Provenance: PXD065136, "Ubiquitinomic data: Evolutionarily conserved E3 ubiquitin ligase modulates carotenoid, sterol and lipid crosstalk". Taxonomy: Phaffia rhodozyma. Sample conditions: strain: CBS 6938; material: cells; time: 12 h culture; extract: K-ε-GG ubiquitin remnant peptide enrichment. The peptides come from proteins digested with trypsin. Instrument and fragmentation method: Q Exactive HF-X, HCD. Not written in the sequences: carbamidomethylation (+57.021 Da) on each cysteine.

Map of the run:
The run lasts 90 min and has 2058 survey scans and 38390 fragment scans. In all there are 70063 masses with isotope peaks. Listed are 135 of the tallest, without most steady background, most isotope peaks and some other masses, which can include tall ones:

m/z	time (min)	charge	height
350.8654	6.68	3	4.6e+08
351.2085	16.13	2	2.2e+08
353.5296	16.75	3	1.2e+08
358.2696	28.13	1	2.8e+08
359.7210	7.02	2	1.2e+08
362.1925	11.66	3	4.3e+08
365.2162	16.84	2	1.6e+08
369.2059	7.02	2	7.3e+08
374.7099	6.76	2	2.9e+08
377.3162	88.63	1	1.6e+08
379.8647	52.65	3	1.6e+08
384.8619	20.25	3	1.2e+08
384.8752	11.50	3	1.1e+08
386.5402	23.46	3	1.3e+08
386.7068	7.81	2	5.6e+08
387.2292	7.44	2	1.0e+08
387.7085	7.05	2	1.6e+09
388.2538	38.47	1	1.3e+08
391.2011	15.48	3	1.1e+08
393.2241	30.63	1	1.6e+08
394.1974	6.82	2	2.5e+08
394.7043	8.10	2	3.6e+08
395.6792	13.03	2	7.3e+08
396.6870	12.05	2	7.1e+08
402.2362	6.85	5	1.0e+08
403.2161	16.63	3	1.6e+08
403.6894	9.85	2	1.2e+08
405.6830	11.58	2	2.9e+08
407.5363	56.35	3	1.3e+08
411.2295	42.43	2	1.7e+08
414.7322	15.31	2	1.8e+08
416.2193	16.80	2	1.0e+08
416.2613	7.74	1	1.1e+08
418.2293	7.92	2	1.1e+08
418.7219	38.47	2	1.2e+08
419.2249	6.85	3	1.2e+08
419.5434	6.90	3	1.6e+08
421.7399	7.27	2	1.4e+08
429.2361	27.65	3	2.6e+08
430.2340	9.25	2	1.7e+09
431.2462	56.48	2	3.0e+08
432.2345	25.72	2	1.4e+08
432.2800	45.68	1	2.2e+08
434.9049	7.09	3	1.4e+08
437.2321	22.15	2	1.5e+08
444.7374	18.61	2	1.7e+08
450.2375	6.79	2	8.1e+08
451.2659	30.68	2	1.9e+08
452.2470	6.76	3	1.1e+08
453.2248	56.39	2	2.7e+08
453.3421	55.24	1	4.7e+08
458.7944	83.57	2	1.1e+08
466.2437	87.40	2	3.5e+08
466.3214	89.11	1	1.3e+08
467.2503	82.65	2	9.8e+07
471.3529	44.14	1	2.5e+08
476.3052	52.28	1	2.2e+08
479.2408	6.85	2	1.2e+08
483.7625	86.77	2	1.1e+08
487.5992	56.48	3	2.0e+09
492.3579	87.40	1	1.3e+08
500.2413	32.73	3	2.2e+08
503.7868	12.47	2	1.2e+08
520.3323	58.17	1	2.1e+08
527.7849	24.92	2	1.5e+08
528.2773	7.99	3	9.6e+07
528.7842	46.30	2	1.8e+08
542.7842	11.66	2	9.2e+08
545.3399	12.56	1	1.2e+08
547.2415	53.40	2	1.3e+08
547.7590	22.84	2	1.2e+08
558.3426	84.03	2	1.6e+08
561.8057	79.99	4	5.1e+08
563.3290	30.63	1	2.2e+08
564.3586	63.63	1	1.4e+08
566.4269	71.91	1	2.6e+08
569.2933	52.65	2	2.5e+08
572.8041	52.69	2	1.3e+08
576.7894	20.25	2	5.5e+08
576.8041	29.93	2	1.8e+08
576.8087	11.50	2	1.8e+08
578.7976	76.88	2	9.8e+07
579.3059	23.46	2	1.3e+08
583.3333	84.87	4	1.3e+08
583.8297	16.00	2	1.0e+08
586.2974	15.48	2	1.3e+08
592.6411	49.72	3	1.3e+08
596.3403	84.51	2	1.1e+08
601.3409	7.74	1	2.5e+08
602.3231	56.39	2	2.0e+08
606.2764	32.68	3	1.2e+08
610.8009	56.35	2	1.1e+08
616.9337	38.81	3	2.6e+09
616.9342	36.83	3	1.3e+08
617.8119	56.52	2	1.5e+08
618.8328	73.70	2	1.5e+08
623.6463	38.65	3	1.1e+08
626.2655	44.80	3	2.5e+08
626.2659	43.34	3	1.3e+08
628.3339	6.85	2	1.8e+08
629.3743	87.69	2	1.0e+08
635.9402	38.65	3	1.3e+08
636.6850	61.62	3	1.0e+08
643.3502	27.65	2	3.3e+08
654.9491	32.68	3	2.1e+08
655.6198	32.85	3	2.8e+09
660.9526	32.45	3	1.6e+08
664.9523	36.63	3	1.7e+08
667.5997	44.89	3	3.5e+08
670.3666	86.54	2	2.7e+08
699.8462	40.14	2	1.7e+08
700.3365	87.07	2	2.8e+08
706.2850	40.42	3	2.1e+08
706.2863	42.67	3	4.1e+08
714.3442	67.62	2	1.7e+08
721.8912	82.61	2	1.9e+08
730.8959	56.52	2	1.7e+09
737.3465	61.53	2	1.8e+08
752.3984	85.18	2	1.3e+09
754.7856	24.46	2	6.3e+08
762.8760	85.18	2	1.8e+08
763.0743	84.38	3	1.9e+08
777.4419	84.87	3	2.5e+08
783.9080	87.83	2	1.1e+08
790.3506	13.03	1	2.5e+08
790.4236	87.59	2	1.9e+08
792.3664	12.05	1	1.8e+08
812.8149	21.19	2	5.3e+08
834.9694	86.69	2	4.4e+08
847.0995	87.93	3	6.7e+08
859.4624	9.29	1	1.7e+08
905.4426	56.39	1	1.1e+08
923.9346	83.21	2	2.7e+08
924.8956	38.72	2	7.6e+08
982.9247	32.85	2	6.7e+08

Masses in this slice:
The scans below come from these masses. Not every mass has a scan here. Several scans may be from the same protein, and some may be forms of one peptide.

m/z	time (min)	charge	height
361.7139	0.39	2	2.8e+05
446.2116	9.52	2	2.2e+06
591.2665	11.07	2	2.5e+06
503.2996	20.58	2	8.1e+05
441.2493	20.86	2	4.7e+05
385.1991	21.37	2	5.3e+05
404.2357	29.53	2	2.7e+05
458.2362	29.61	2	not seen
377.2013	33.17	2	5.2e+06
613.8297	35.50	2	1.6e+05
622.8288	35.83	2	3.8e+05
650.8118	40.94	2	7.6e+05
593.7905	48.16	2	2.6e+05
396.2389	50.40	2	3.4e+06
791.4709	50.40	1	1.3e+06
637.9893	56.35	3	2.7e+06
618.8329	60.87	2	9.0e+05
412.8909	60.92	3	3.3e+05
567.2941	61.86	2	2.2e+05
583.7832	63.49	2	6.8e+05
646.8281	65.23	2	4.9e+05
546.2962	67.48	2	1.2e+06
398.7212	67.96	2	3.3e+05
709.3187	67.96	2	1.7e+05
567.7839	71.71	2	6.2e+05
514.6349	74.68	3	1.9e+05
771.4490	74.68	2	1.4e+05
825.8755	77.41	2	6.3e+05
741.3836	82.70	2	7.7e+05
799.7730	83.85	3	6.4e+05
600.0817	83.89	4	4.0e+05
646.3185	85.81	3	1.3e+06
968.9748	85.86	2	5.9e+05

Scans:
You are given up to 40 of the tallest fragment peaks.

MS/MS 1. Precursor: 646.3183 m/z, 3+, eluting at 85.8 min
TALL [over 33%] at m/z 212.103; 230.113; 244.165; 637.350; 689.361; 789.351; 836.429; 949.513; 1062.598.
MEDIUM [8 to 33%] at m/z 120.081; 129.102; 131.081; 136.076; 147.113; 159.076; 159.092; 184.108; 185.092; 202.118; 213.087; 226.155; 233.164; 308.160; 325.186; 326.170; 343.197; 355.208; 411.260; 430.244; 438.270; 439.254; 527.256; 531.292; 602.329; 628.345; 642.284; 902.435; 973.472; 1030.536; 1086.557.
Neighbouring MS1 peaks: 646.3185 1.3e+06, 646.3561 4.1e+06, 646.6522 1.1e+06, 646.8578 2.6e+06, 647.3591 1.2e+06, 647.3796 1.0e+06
Top candidate: GTTGTQASFLALFDGDHAK
Probability correct: 0.99
Identified fragments: 120.081 immonium F | 129.102 y1-18 | 131.081 a2 | 147.113 y1 | 159.076 b2 | 355.208 y3 | 527.256 y5 | 642.284 y6 | 789.351 y7 | 902.435 y8 | 973.472 y9 | 1086.557 y10
Further peaks fit a co-eluting peptide: QTLLFSATWPK [z=2] - 230.113 b2 | 244.165 y2 | 343.197 b3 | 430.244 y3 | 531.292 y4 | 602.329 y5 | 689.361 y6 | 836.429 y7 | 949.513 y8 | 1062.598 y9

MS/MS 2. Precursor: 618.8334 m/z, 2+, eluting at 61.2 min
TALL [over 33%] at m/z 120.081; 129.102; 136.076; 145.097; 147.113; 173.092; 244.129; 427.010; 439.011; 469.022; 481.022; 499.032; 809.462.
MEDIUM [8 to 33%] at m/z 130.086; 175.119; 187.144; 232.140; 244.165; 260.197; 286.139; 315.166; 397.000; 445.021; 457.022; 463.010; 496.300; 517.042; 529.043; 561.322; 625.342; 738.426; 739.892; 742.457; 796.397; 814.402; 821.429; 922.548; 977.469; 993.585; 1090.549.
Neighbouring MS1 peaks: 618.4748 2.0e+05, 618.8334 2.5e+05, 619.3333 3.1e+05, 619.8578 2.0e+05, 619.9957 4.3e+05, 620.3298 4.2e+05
Top candidate: DRNDLVTYLK
Probability correct: 0.90
Identified fragments: 129.102 y1-18 | 130.086 y1-17 | 136.076 immonium Y | 147.113 y1 | 260.197 y2 | 561.322 y9^2 | 796.397 b7-18 | 814.402 b7 | 977.469 b8 | 1090.549 b9
Further peaks fit a co-eluting peptide: TAAALALEHIAR [z=2] - 173.092 b2 | 175.119 y1 | 244.129 b3 | 315.166 b4 | 496.300 y4 | 625.342 y5 | 738.426 y6 | 809.462 y7 | 922.548 y8 | 993.585 y9

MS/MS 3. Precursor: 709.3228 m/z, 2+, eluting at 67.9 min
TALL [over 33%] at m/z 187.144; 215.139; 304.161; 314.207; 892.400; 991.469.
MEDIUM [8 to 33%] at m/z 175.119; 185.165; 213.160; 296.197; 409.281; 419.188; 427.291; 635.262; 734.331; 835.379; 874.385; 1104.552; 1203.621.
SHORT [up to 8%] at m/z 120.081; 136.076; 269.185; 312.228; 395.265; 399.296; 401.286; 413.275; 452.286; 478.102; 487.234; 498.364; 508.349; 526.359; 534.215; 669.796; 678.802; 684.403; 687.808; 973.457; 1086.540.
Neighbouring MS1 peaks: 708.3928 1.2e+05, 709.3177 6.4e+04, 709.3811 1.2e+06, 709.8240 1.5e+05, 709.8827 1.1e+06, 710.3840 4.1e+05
Top candidate: unidentified
Seems to contain ions of: TIVLVGTVTDDER [z=2] - 175.119 y1 | 215.139 b2 | 304.161 y2 | 314.207 b3 | 419.188 y3 | 427.291 b4 | 526.359 b5 | 534.215 y4 | 635.262 y5 | 734.331 y6 | 835.379 y7 | 892.400 y8 | 991.469 y9 | 1104.552 y10 | 1203.621 y11

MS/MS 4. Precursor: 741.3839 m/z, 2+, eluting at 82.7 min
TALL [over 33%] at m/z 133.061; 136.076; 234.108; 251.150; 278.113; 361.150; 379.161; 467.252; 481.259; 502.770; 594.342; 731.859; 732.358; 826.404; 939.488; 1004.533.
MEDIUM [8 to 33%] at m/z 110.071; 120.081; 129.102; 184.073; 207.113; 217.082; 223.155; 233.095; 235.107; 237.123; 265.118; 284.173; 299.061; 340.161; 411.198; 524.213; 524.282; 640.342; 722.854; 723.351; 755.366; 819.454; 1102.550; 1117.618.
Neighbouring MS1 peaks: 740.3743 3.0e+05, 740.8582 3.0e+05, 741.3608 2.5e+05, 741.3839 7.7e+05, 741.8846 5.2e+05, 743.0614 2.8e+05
Top candidate: HLMVLPQNALMTN
Probability correct: 0.99
Identified fragments: 110.071 immonium H | 133.061 y1 | 217.082 y2-17 | 223.155 a2 | 233.095 int. MT | 234.108 y2 | 251.150 b2 | 340.161 int. PQN | 411.198 int. PQNA | 467.252 b8^2 | 481.259 b4 | 502.770 b9^2 | 524.282 int. PQNAL | 594.342 b5 | 819.454 b7 | 1004.533 b9 | 1117.618 b10

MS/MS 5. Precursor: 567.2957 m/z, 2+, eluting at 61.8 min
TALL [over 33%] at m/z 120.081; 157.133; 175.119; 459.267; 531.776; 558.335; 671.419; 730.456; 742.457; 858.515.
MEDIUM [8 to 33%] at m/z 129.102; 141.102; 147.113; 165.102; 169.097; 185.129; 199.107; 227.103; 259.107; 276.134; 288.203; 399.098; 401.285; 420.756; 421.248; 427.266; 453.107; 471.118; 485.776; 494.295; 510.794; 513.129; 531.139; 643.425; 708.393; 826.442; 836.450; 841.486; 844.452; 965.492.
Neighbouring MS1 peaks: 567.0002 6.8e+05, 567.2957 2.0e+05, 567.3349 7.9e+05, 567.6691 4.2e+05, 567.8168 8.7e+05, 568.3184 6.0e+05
Top candidate: APEQVDSFLK
Probability correct: 0.99
Identified fragments: 120.081 immonium F | 129.102 y1-18 | 141.102 a2 | 147.113 y1 | 169.097 b2 | 494.295 y4 | 531.776 y9^2 | 708.393 y6 | 836.450 y7 | 965.492 y8

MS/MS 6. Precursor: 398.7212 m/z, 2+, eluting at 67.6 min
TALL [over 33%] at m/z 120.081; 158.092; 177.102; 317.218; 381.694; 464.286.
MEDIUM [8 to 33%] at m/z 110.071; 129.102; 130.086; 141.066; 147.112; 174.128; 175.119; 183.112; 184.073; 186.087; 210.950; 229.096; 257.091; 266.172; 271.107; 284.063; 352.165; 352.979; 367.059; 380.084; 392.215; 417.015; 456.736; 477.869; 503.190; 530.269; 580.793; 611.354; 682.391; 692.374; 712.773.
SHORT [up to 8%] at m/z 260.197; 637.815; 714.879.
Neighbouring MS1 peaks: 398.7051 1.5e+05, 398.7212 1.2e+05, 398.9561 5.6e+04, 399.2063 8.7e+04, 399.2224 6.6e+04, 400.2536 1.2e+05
Top candidate: NAFFGLK
Probability correct: 0.99
Identified fragments: 120.081 immonium F | 129.102 y1-18 | 130.086 y1-17 | 147.112 y1 | 158.092 a2 | 186.087 b2 | 260.197 y2 | 317.218 y3 | 352.165 int. FFG | 464.286 y4 | 611.354 y5 | 682.391 y6

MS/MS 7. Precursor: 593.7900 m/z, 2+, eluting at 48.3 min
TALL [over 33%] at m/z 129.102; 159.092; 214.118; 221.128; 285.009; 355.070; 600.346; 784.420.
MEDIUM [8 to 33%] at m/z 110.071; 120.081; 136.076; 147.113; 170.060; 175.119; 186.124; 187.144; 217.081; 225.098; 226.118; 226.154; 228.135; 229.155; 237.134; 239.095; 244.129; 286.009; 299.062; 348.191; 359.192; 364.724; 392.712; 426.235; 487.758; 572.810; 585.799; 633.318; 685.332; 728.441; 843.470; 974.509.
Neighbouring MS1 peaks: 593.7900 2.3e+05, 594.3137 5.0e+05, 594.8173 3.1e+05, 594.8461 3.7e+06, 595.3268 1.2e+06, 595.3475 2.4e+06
Top candidate: unassigned

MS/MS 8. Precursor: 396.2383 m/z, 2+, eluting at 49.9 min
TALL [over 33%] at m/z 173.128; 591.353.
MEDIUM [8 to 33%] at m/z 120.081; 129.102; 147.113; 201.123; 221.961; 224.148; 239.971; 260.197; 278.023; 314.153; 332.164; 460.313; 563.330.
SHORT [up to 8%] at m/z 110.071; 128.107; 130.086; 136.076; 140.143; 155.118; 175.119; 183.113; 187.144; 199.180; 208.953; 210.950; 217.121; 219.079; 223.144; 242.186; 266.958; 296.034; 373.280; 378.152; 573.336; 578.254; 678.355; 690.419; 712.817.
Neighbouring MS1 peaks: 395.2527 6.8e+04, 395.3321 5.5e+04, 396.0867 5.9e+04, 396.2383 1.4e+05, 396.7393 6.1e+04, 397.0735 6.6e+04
Top candidate: TVMSIIK
Probability correct: 0.99
Identified fragments: 129.102 y1-18 | 130.086 y1-17 | 147.113 y1 | 173.128 a2 | 183.113 b2-18 | 201.123 b2 | 219.079 int. MS | 242.186 y2-18 | 260.197 y2 | 314.153 b3-18 | 332.164 b3 | 373.280 y3 | 460.313 y4 | 591.353 y5 | 690.419 y6

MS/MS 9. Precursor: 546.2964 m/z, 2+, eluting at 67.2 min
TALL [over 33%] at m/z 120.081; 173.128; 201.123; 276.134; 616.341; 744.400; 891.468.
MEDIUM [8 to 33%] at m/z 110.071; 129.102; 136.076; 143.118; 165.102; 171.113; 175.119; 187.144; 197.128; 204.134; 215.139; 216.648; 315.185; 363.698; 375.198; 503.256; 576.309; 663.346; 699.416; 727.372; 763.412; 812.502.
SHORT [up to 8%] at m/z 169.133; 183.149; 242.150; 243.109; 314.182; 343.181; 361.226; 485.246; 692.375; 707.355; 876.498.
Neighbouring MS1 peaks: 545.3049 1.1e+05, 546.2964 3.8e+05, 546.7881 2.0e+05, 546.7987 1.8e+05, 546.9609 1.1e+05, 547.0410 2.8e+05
Top candidate: SLFQLQAER
Probability correct: 0.99
Identified fragments: 120.081 immonium F | 173.128 a2 | 175.119 y1 | 201.123 b2 | 242.150 int. QL | 276.134 int. FQ | 363.698 y6-18^2 | 375.198 y3 | 485.246 y4-18 | 503.256 y4 | 616.341 y5 | 727.372 y6-17 | 744.400 y6 | 891.468 y7

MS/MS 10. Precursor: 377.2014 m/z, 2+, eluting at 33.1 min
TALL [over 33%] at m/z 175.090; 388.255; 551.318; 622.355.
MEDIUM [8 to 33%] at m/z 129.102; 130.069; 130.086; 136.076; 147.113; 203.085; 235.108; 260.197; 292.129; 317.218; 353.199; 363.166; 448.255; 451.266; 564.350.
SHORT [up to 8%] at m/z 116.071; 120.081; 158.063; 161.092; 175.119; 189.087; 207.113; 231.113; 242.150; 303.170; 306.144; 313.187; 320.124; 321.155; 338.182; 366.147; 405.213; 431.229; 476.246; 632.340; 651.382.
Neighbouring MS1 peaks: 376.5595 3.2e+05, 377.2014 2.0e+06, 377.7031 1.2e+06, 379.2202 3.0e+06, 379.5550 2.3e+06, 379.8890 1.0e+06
Top candidate: MAYAGLK
Probability correct: 0.99
Identified fragments: 129.102 y1-18 | 130.086 y1-17 | 136.076 immonium Y | 147.113 y1 | 175.090 a2 | 203.085 b2 | 207.113 int. AY-28 | 235.108 int. AY | 242.150 int. AGL | 260.197 y2 | 292.129 int. YAG | 303.170 y6-17^2 | 306.144 int. AYA | 317.218 y3 | 363.166 int. AYAG | 366.147 b3 | 388.255 y4 | 405.213 int. YAGL | 551.318 y5 | 622.355 y6

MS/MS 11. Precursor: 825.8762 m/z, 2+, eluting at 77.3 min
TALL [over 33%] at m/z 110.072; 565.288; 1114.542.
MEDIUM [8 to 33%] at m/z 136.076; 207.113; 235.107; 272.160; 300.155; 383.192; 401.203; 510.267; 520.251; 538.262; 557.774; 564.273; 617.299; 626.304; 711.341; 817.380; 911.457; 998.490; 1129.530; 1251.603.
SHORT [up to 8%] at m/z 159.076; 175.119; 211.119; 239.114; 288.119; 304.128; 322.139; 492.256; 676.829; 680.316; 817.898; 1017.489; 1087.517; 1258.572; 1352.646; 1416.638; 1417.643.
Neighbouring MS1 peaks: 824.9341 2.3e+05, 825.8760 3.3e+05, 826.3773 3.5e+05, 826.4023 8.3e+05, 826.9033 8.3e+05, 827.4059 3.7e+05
Top candidate: YASAEMSSLFSNSTR
Probability correct: 0.99
Identified fragments: 136.076 immonium Y | 175.119 y1 | 207.113 a2 | 235.107 b2 | 288.119 int. SAE | 304.128 b3-18 | 322.139 b3 | 564.273 y5 | 711.341 y6 | 911.457 y8 | 998.490 y9 | 1129.530 y10 | 1258.572 y11 | 1416.638 y13 | 1417.643 y13+i

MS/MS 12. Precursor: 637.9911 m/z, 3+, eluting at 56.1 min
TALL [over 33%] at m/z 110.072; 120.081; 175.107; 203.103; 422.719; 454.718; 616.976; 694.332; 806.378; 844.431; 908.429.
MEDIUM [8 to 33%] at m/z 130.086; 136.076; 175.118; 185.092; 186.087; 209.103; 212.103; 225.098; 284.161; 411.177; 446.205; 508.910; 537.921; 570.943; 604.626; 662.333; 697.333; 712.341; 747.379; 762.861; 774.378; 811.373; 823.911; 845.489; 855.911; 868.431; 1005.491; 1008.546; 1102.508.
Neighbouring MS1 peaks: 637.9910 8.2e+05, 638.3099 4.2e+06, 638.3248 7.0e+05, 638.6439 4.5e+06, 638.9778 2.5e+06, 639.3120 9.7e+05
Top candidate: QSGQVEGFAYSKANLAK(+114.04)
Probability correct: 0.55
Alternative assignments: another sequence or form (0.45)
Identified fragments: 120.081 immonium F | 136.076 immonium Y | 747.379 y13-18^2 | 845.489 y7 | 1008.546 y8
Further peaks fit a co-eluting peptide: TTVSHWVGHPNFEM(+15.99)VR [z=3] - 175.118 y1 | 203.103 b2 | 697.333 y5 | 712.341 b6 | 811.373 y6 | 868.431 b8 | 908.429 y7 | 1005.491 b9 | 1102.508 y9

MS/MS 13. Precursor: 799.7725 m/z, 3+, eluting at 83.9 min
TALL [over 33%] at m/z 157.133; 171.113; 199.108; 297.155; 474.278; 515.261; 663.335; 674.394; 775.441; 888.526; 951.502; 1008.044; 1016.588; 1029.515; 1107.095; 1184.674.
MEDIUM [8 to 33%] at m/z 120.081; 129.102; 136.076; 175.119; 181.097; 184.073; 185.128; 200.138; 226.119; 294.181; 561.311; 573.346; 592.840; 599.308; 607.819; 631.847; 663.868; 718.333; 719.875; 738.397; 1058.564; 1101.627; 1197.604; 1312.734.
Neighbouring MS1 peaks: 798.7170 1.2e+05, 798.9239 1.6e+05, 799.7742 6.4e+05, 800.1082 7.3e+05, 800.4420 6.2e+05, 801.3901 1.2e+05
Top candidate: ALPTLGFTHFQPAQLTTVGK(+114.04)R
Probability correct: 0.99
Identified fragments: 120.081 immonium F | 157.133 a2 | 171.113 int. LG | 175.119 y1 | 181.097 int. PT-18 | 185.128 b2 | 199.108 int. PT | 226.119 int. QP | 297.155 int. QPA | 474.278 y3 | 573.346 y4 | 592.840 y10^2 | 674.394 y5 | 738.397 y19^3 | 775.441 y6 | 888.526 y7 | 951.502 y16^2 | 1008.044 y17^2 | 1016.588 y8 | 1058.564 y18^2 | 1107.095 y19^2 | 1184.674 y10 | 1312.734 y11

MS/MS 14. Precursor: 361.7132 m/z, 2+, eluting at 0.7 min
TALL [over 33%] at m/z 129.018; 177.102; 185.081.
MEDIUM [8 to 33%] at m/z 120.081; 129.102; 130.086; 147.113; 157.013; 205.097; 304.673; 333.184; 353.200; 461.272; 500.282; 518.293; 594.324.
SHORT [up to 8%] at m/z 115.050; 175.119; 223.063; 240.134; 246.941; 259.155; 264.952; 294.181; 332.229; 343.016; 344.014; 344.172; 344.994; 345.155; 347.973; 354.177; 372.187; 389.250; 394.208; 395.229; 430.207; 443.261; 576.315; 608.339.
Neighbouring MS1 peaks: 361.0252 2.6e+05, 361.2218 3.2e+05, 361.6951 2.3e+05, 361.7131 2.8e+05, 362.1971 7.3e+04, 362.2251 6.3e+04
Top candidate: KGAATFK
Probability correct: 0.98
Identified fragments: 120.081 immonium F | 129.102 y1-18 | 130.086 y1-17 | 147.113 y1 | 240.134 b3-17 | 294.181 y2 | 353.200 precursor-17^2 | 395.229 y3 | 576.315 b6 | 594.324 y6

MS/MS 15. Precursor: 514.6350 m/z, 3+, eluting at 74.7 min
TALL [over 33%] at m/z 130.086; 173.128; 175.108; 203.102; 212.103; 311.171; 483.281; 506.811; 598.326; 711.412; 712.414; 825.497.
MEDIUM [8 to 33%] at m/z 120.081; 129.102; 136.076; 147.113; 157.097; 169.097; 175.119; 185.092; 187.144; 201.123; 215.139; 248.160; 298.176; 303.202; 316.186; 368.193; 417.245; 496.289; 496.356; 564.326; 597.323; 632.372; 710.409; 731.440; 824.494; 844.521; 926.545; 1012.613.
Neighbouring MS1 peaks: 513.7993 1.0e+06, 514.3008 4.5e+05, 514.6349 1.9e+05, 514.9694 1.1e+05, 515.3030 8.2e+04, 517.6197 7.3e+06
Top candidate: TVLTDPALVDTLKR
Probability correct: 0.99
Identified fragments: 173.128 a2 | 175.119 y1 | 201.123 b2 | 506.811 y9^2 | 564.326 y10^2 | 597.323 int. PALVDT | 632.372 y5 | 712.414 y13-17^2 | 731.440 y6 | 844.521 y7 | 1012.613 y9

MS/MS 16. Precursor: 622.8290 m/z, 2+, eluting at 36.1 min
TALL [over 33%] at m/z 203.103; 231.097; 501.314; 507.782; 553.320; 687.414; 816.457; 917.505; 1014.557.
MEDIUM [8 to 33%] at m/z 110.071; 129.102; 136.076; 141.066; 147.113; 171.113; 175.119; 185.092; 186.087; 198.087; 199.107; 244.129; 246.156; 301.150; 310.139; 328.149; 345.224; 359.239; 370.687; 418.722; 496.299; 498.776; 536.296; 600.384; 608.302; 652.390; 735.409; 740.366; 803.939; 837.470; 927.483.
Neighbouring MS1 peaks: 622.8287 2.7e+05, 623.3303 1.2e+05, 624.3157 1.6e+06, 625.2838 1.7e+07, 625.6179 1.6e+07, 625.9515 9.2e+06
Top candidate: TEPTESVGVVAR
Probability correct: 0.99
Identified fragments: 171.113 int. VA | 175.119 y1 | 199.107 int. PT | 203.103 a2 | 231.097 b2 | 244.129 int. SVG | 246.156 y2 | 310.139 b3-18 | 328.149 b3 | 345.224 y3 | 498.776 y10-18^2 | 501.314 y5 | 507.782 y10^2 | 600.384 y6 | 687.414 y7 | 816.457 y8 | 917.505 y9 | 1014.557 y10

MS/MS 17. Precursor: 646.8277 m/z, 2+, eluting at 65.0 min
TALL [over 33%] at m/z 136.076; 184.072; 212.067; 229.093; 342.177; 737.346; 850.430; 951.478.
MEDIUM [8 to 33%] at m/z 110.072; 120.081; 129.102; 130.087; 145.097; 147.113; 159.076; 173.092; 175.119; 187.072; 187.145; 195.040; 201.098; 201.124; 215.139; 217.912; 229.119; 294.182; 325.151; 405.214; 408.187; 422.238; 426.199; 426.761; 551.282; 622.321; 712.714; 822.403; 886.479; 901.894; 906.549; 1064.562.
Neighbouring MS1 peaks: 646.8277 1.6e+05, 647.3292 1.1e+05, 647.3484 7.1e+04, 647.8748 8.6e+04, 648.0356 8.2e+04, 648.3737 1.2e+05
Top candidate: NNLTLDAEQFK
Probability correct: 0.99
Identified fragments: 120.081 immonium F | 129.102 y1-18 | 130.087 y1-17 | 147.113 y1 | 159.076 int. DA-28 | 187.072 int. DA | 187.145 int. LT-28 | 201.098 a2 | 201.124 int. LD-28 | 212.067 b2-17 | 215.139 int. LT | 229.093 b2 | 229.119 int. LD | 294.182 y2 | 325.151 b3-17 | 342.177 b3 | 405.214 y3-17 | 422.238 y3 | 426.199 b4-17 | 551.282 y4 | 622.321 y5 | 737.346 y6 | 850.430 y7 | 951.478 y8 | 1064.562 y9

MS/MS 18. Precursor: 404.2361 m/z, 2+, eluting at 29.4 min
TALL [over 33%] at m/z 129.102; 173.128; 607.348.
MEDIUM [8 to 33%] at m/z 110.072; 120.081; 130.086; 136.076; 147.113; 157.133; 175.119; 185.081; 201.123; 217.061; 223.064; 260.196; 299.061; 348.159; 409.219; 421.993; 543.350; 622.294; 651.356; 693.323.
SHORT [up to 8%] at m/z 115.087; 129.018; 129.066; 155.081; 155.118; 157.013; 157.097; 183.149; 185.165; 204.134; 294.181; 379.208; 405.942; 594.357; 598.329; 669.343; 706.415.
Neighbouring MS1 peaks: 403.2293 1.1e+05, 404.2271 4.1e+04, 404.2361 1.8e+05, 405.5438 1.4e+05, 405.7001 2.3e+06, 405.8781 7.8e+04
Against scan 8, the neutral mass is about 16.00 Da heavier. Recurring here: scan 8's b2, y1 and y2. Moved by the same mass: that scan's b3 to 348.159, y5 to 607.348, y6 to 706.415.
Top candidate: TVM(+15.99)SIIK
Probability correct: 0.98
Identified fragments: 129.102 y1-18 | 130.086 y1-17 | 147.113 y1 | 173.128 a2 | 201.123 b2 | 260.196 y2 | 348.159 b3 | 543.350 y5-64 | 607.348 y5 | 706.415 y6

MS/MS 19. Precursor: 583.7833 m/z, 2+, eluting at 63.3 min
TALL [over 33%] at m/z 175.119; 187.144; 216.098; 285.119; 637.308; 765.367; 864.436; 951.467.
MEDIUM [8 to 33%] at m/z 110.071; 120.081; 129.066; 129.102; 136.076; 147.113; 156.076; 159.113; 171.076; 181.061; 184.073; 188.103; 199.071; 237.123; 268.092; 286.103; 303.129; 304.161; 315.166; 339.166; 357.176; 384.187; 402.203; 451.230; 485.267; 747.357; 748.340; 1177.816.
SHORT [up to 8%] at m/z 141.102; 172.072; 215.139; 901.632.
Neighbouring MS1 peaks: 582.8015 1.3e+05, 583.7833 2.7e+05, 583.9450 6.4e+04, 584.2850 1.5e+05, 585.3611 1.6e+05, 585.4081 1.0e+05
Top candidate: TNSVQWFER
Probability correct: 0.99
Identified fragments: 120.081 immonium F | 175.119 y1 | 188.103 a2 | 199.071 b2-17 | 216.098 b2 | 285.119 b3-18 | 286.103 b3-17 | 303.129 b3 | 304.161 y2 | 315.166 int. SVQ | 384.187 b4-18 | 451.230 y3 | 637.308 y4 | 747.357 y5-18 | 748.340 y5-17 | 765.367 y5 | 864.436 y6 | 951.467 y7

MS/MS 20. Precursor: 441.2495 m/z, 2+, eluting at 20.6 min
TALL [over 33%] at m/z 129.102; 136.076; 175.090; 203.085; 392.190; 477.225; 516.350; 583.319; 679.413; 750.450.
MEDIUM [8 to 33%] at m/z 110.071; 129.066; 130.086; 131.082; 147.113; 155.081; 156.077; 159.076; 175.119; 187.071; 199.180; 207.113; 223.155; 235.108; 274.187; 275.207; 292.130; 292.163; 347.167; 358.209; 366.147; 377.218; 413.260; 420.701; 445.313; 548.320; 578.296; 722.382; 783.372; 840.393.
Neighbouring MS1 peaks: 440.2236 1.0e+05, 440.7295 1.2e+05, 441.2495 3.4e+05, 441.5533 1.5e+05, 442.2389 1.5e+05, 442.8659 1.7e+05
Relative to scan 10, this peptide measures about 128.10 Da heavier. The peaks in common include scan 10's b2, b3 and y1. Moved by the same mass: that scan's y3 to 445.313 (y4 here), y4 to 516.350 (y5 here), y5 to 679.413 (y6 here), y6 to 750.450 (y7 here).
Top candidate: MAYAGLKK
Probability correct: 0.99
Identified fragments: 129.066 int. AG | 129.102 y1-18 | 130.086 y1-17 | 136.076 immonium Y | 147.113 y1 | 175.090 a2 | 203.085 b2 | 207.113 int. AY-28 | 235.108 int. AY | 275.207 y2 | 292.130 int. YAG | 366.147 b3 | 445.313 y4 | 516.350 y5 | 679.413 y6 | 750.450 y7

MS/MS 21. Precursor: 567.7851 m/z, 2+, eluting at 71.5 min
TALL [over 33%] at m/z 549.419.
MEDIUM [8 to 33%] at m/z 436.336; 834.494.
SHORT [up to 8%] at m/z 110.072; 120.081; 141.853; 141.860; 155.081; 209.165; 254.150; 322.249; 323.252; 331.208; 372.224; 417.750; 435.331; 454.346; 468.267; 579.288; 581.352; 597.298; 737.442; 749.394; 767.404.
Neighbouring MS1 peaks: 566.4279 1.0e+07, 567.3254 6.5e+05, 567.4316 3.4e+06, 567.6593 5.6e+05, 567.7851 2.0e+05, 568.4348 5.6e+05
Top candidate: GCFDIGLPAGK
Probability correct: 0.60
Alternative assignments: another sequence or form (0.40)
Identified fragments: 120.081 immonium F | 372.224 y4
Further peaks fit a co-eluting peptide: HSATLSLGVPGVLHGVR [z=3] - 331.208 y3 | 468.267 y4 | 581.352 y5 | 597.298 b6 | 737.442 y7 | 767.404 b8 | 834.494 y8

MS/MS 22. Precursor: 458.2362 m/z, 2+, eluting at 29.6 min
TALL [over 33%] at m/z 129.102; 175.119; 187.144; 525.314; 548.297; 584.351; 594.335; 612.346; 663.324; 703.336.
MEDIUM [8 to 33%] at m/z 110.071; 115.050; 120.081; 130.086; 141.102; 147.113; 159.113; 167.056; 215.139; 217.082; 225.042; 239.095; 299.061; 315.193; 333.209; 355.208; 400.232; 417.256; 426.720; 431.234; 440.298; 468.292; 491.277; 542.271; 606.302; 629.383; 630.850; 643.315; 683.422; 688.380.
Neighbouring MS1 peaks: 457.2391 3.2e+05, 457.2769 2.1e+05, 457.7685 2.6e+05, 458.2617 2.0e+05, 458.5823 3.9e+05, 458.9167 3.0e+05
Top candidate: no reliable match

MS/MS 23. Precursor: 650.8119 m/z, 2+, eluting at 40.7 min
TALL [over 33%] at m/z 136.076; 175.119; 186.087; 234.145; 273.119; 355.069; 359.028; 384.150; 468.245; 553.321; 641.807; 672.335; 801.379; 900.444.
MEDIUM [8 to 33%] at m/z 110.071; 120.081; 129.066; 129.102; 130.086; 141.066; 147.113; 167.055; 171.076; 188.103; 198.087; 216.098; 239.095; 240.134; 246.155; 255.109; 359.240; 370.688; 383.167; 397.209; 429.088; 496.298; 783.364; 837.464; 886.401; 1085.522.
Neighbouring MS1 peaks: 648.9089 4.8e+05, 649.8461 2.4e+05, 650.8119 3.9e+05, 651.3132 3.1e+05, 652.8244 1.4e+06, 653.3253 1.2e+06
Top candidate: QSGQVEGFAYSK
Probability correct: 0.99
Identified fragments: 120.081 immonium F | 129.102 y1-18 | 130.086 y1-17 | 136.076 immonium Y | 147.113 y1 | 186.087 int. GQ | 188.103 a2 | 198.087 b2-18 | 216.098 b2 | 234.145 y2 | 255.109 b3-18 | 273.119 b3 | 383.167 b4-18 | 384.150 b4-17 | 397.209 y3 | 468.245 y4 | 641.807 precursor-18^2 | 672.335 y6 | 783.364 y7-18 | 801.379 y7 | 886.401 b9-18 | 900.444 y8 | 1085.522 y10

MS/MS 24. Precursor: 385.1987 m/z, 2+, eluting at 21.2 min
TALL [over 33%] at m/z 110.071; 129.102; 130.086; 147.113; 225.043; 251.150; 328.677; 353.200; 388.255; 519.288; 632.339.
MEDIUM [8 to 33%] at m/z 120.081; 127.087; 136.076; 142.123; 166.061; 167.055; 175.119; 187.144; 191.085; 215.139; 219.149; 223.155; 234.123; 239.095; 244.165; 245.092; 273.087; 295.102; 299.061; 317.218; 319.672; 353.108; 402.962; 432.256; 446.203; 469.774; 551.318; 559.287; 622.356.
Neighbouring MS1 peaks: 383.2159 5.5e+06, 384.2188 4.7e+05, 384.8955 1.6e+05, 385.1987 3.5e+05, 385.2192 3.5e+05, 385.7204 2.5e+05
Against scan 10, the neutral mass is about 15.99 Da heavier. Recurring here: scan 10's y1, y3, y4, y5 and y6.
Top candidate: M(+15.99)AYAGLK
Probability correct: 0.99
Identified fragments: 129.102 y1-18 | 130.086 y1-17 | 136.076 immonium Y | 147.113 y1 | 191.085 a2 | 317.218 y3 | 353.200 precursor-64^2 | 388.255 y4 | 446.203 b5-64 | 551.318 y5 | 559.287 b6-64 | 622.356 y6

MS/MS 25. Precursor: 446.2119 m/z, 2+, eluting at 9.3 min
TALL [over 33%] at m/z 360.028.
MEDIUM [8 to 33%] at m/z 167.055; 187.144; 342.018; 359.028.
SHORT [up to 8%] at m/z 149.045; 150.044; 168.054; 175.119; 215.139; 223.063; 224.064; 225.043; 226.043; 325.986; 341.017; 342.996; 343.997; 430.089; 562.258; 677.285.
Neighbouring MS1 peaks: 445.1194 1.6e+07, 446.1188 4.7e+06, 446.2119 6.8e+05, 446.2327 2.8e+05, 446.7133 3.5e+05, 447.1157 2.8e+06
Top candidate: TLDDSANR
Probability correct: 0.90
Identified fragments: 175.119 y1 | 187.144 a2 | 215.139 b2 | 562.258 y5 | 677.285 y6

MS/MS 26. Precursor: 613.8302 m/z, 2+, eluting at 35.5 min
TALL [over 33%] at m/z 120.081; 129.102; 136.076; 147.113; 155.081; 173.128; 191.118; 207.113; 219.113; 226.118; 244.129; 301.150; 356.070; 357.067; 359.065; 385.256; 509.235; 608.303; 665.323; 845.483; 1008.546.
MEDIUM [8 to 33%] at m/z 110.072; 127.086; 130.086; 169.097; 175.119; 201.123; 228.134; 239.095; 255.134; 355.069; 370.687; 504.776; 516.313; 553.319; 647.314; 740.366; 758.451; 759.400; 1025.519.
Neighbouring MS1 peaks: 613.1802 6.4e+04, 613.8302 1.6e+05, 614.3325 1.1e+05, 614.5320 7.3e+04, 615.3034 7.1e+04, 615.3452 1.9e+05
Top candidate: FAYSK(+114.04)ANLAK
Probability correct: 0.99
Identified fragments: 120.081 immonium F | 129.102 y1-18 | 130.086 y1-17 | 136.076 immonium Y | 147.113 y1 | 191.118 a2 | 201.123 y2-17 | 219.113 b2 | 504.776 y8^2 | 516.313 y5 | 758.451 y6 | 845.483 y7 | 1008.546 y8

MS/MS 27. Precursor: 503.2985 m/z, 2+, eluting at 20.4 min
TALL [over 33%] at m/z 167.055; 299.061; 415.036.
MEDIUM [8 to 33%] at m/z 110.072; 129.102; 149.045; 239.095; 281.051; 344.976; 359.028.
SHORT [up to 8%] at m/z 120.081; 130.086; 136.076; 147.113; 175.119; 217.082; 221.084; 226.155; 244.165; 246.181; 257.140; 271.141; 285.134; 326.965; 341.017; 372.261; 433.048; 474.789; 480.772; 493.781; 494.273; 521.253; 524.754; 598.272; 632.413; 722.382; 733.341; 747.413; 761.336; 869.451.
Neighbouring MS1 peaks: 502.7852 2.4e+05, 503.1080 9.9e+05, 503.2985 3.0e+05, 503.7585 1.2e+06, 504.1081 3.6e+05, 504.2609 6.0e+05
Top candidate: no confident match

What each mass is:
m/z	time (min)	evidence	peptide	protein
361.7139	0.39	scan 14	KGAATFK	CYC1
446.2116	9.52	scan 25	TLDDSANR	Adenylosuccinate lyase (A0A0F7SI65)
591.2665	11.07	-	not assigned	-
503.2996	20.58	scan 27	not assigned	-
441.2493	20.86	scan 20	MAYAGLKK	CYC1
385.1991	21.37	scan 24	M(+15.99)AYAGLK	CYC1
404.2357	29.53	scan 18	TVM(+15.99)SIIK	UDP-N-acetylglucosamine diphosphorylase (A0A0F7SUD9)
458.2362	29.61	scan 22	not assigned	-
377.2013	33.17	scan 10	MAYAGLK	CYC1
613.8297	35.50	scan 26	FAYSK(+114.04)ANLAK	CYC1
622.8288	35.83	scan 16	TEPTESVGVVAR	UDP-N-acetylglucosamine diphosphorylase (A0A0F7SUD9)
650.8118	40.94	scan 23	QSGQVEGFAYSK	CYC1
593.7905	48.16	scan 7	not assigned	-
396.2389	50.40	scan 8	TVMSIIK	UDP-N-acetylglucosamine diphosphorylase (A0A0F7SUD9)
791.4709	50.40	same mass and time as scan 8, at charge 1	TVMSIIK	UDP-N-acetylglucosamine diphosphorylase (A0A0F7SUD9)
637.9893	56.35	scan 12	QSGQVEGFAYSKANLAK(+114.04) (uncertain)	CYC1, if the peptide is right
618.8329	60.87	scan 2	DRNDLVTYLK	CYC1
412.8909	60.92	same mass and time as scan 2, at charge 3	DRNDLVTYLK	CYC1
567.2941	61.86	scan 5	APEQVDSFLK	Adenylosuccinate lyase (A0A0F7SI65)
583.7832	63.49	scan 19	TNSVQWFER	Adenylosuccinate lyase (A0A0F7SI65)
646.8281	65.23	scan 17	NNLTLDAEQFK	Adenylosuccinate lyase (A0A0F7SI65)
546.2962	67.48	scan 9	SLFQLQAER	UDP-N-acetylglucosamine diphosphorylase (A0A0F7SUD9)
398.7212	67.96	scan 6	NAFFGLK	UDP-N-acetylglucosamine diphosphorylase (A0A0F7SUD9)
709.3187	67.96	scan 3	not assigned	-
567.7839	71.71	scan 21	GCFDIGLPAGK (uncertain)	UDP-N-acetylglucosamine diphosphorylase (A0A0F7SUD9), if the peptide is right
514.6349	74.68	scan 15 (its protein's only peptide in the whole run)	TVLTDPALVDTLKR	Predicted regulator of the ubiquitin pathway (Contains UAS and UBX domains) (A0A0F7SVK3) (rests on one peptide)
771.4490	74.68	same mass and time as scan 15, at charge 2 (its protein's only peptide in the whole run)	TVLTDPALVDTLKR	Predicted regulator of the ubiquitin pathway (Contains UAS and UBX domains) (A0A0F7SVK3) (rests on one peptide)
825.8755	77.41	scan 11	YASAEMSSLFSNSTR	Adenylosuccinate lyase (A0A0F7SI65)
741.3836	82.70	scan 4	HLMVLPQNALMTN	Adenylosuccinate lyase (A0A0F7SI65)
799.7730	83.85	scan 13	ALPTLGFTHFQPAQLTTVGK(+114.04)R	Adenylosuccinate lyase (A0A0F7SI65)
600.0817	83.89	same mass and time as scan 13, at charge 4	ALPTLGFTHFQPAQLTTVGK(+114.04)R	Adenylosuccinate lyase (A0A0F7SI65)
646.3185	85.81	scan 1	GTTGTQASFLALFDGDHAK	Adenylosuccinate lyase (A0A0F7SI65)
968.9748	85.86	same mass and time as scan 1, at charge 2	GTTGTQASFLALFDGDHAK	Adenylosuccinate lyase (A0A0F7SI65)

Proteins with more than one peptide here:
- Scans 1, 4, 5, 11, 13, 17, 19 and 25: 8 peptides of Adenylosuccinate lyase (A0A0F7SI65, Phaffia rhodozyma). These scans cover residues 12-26, 58-68, 144-164, 193-211, 303-330 and 446-455 of its 479 residues.
- Scans 2, 10, 14, 20, 23, 24 and 26: 6 peptides of Cytochrome c (CYC1, A0A0F7SK75, Phaffia rhodozyma). These scans cover residues 10-16, 44-60, 85-92 and 95-104 of its 108 residues. Scan 12 may belong here too.
- Scans 6, 8, 9, 16 and 18: 4 peptides of UDP-N-acetylglucosamine diphosphorylase (A0A0F7SUD9, Phaffia rhodozyma). These scans cover residues 144-152, 187-193, 247-253 and 296-307 of its 474 residues. Scan 21 may belong here too.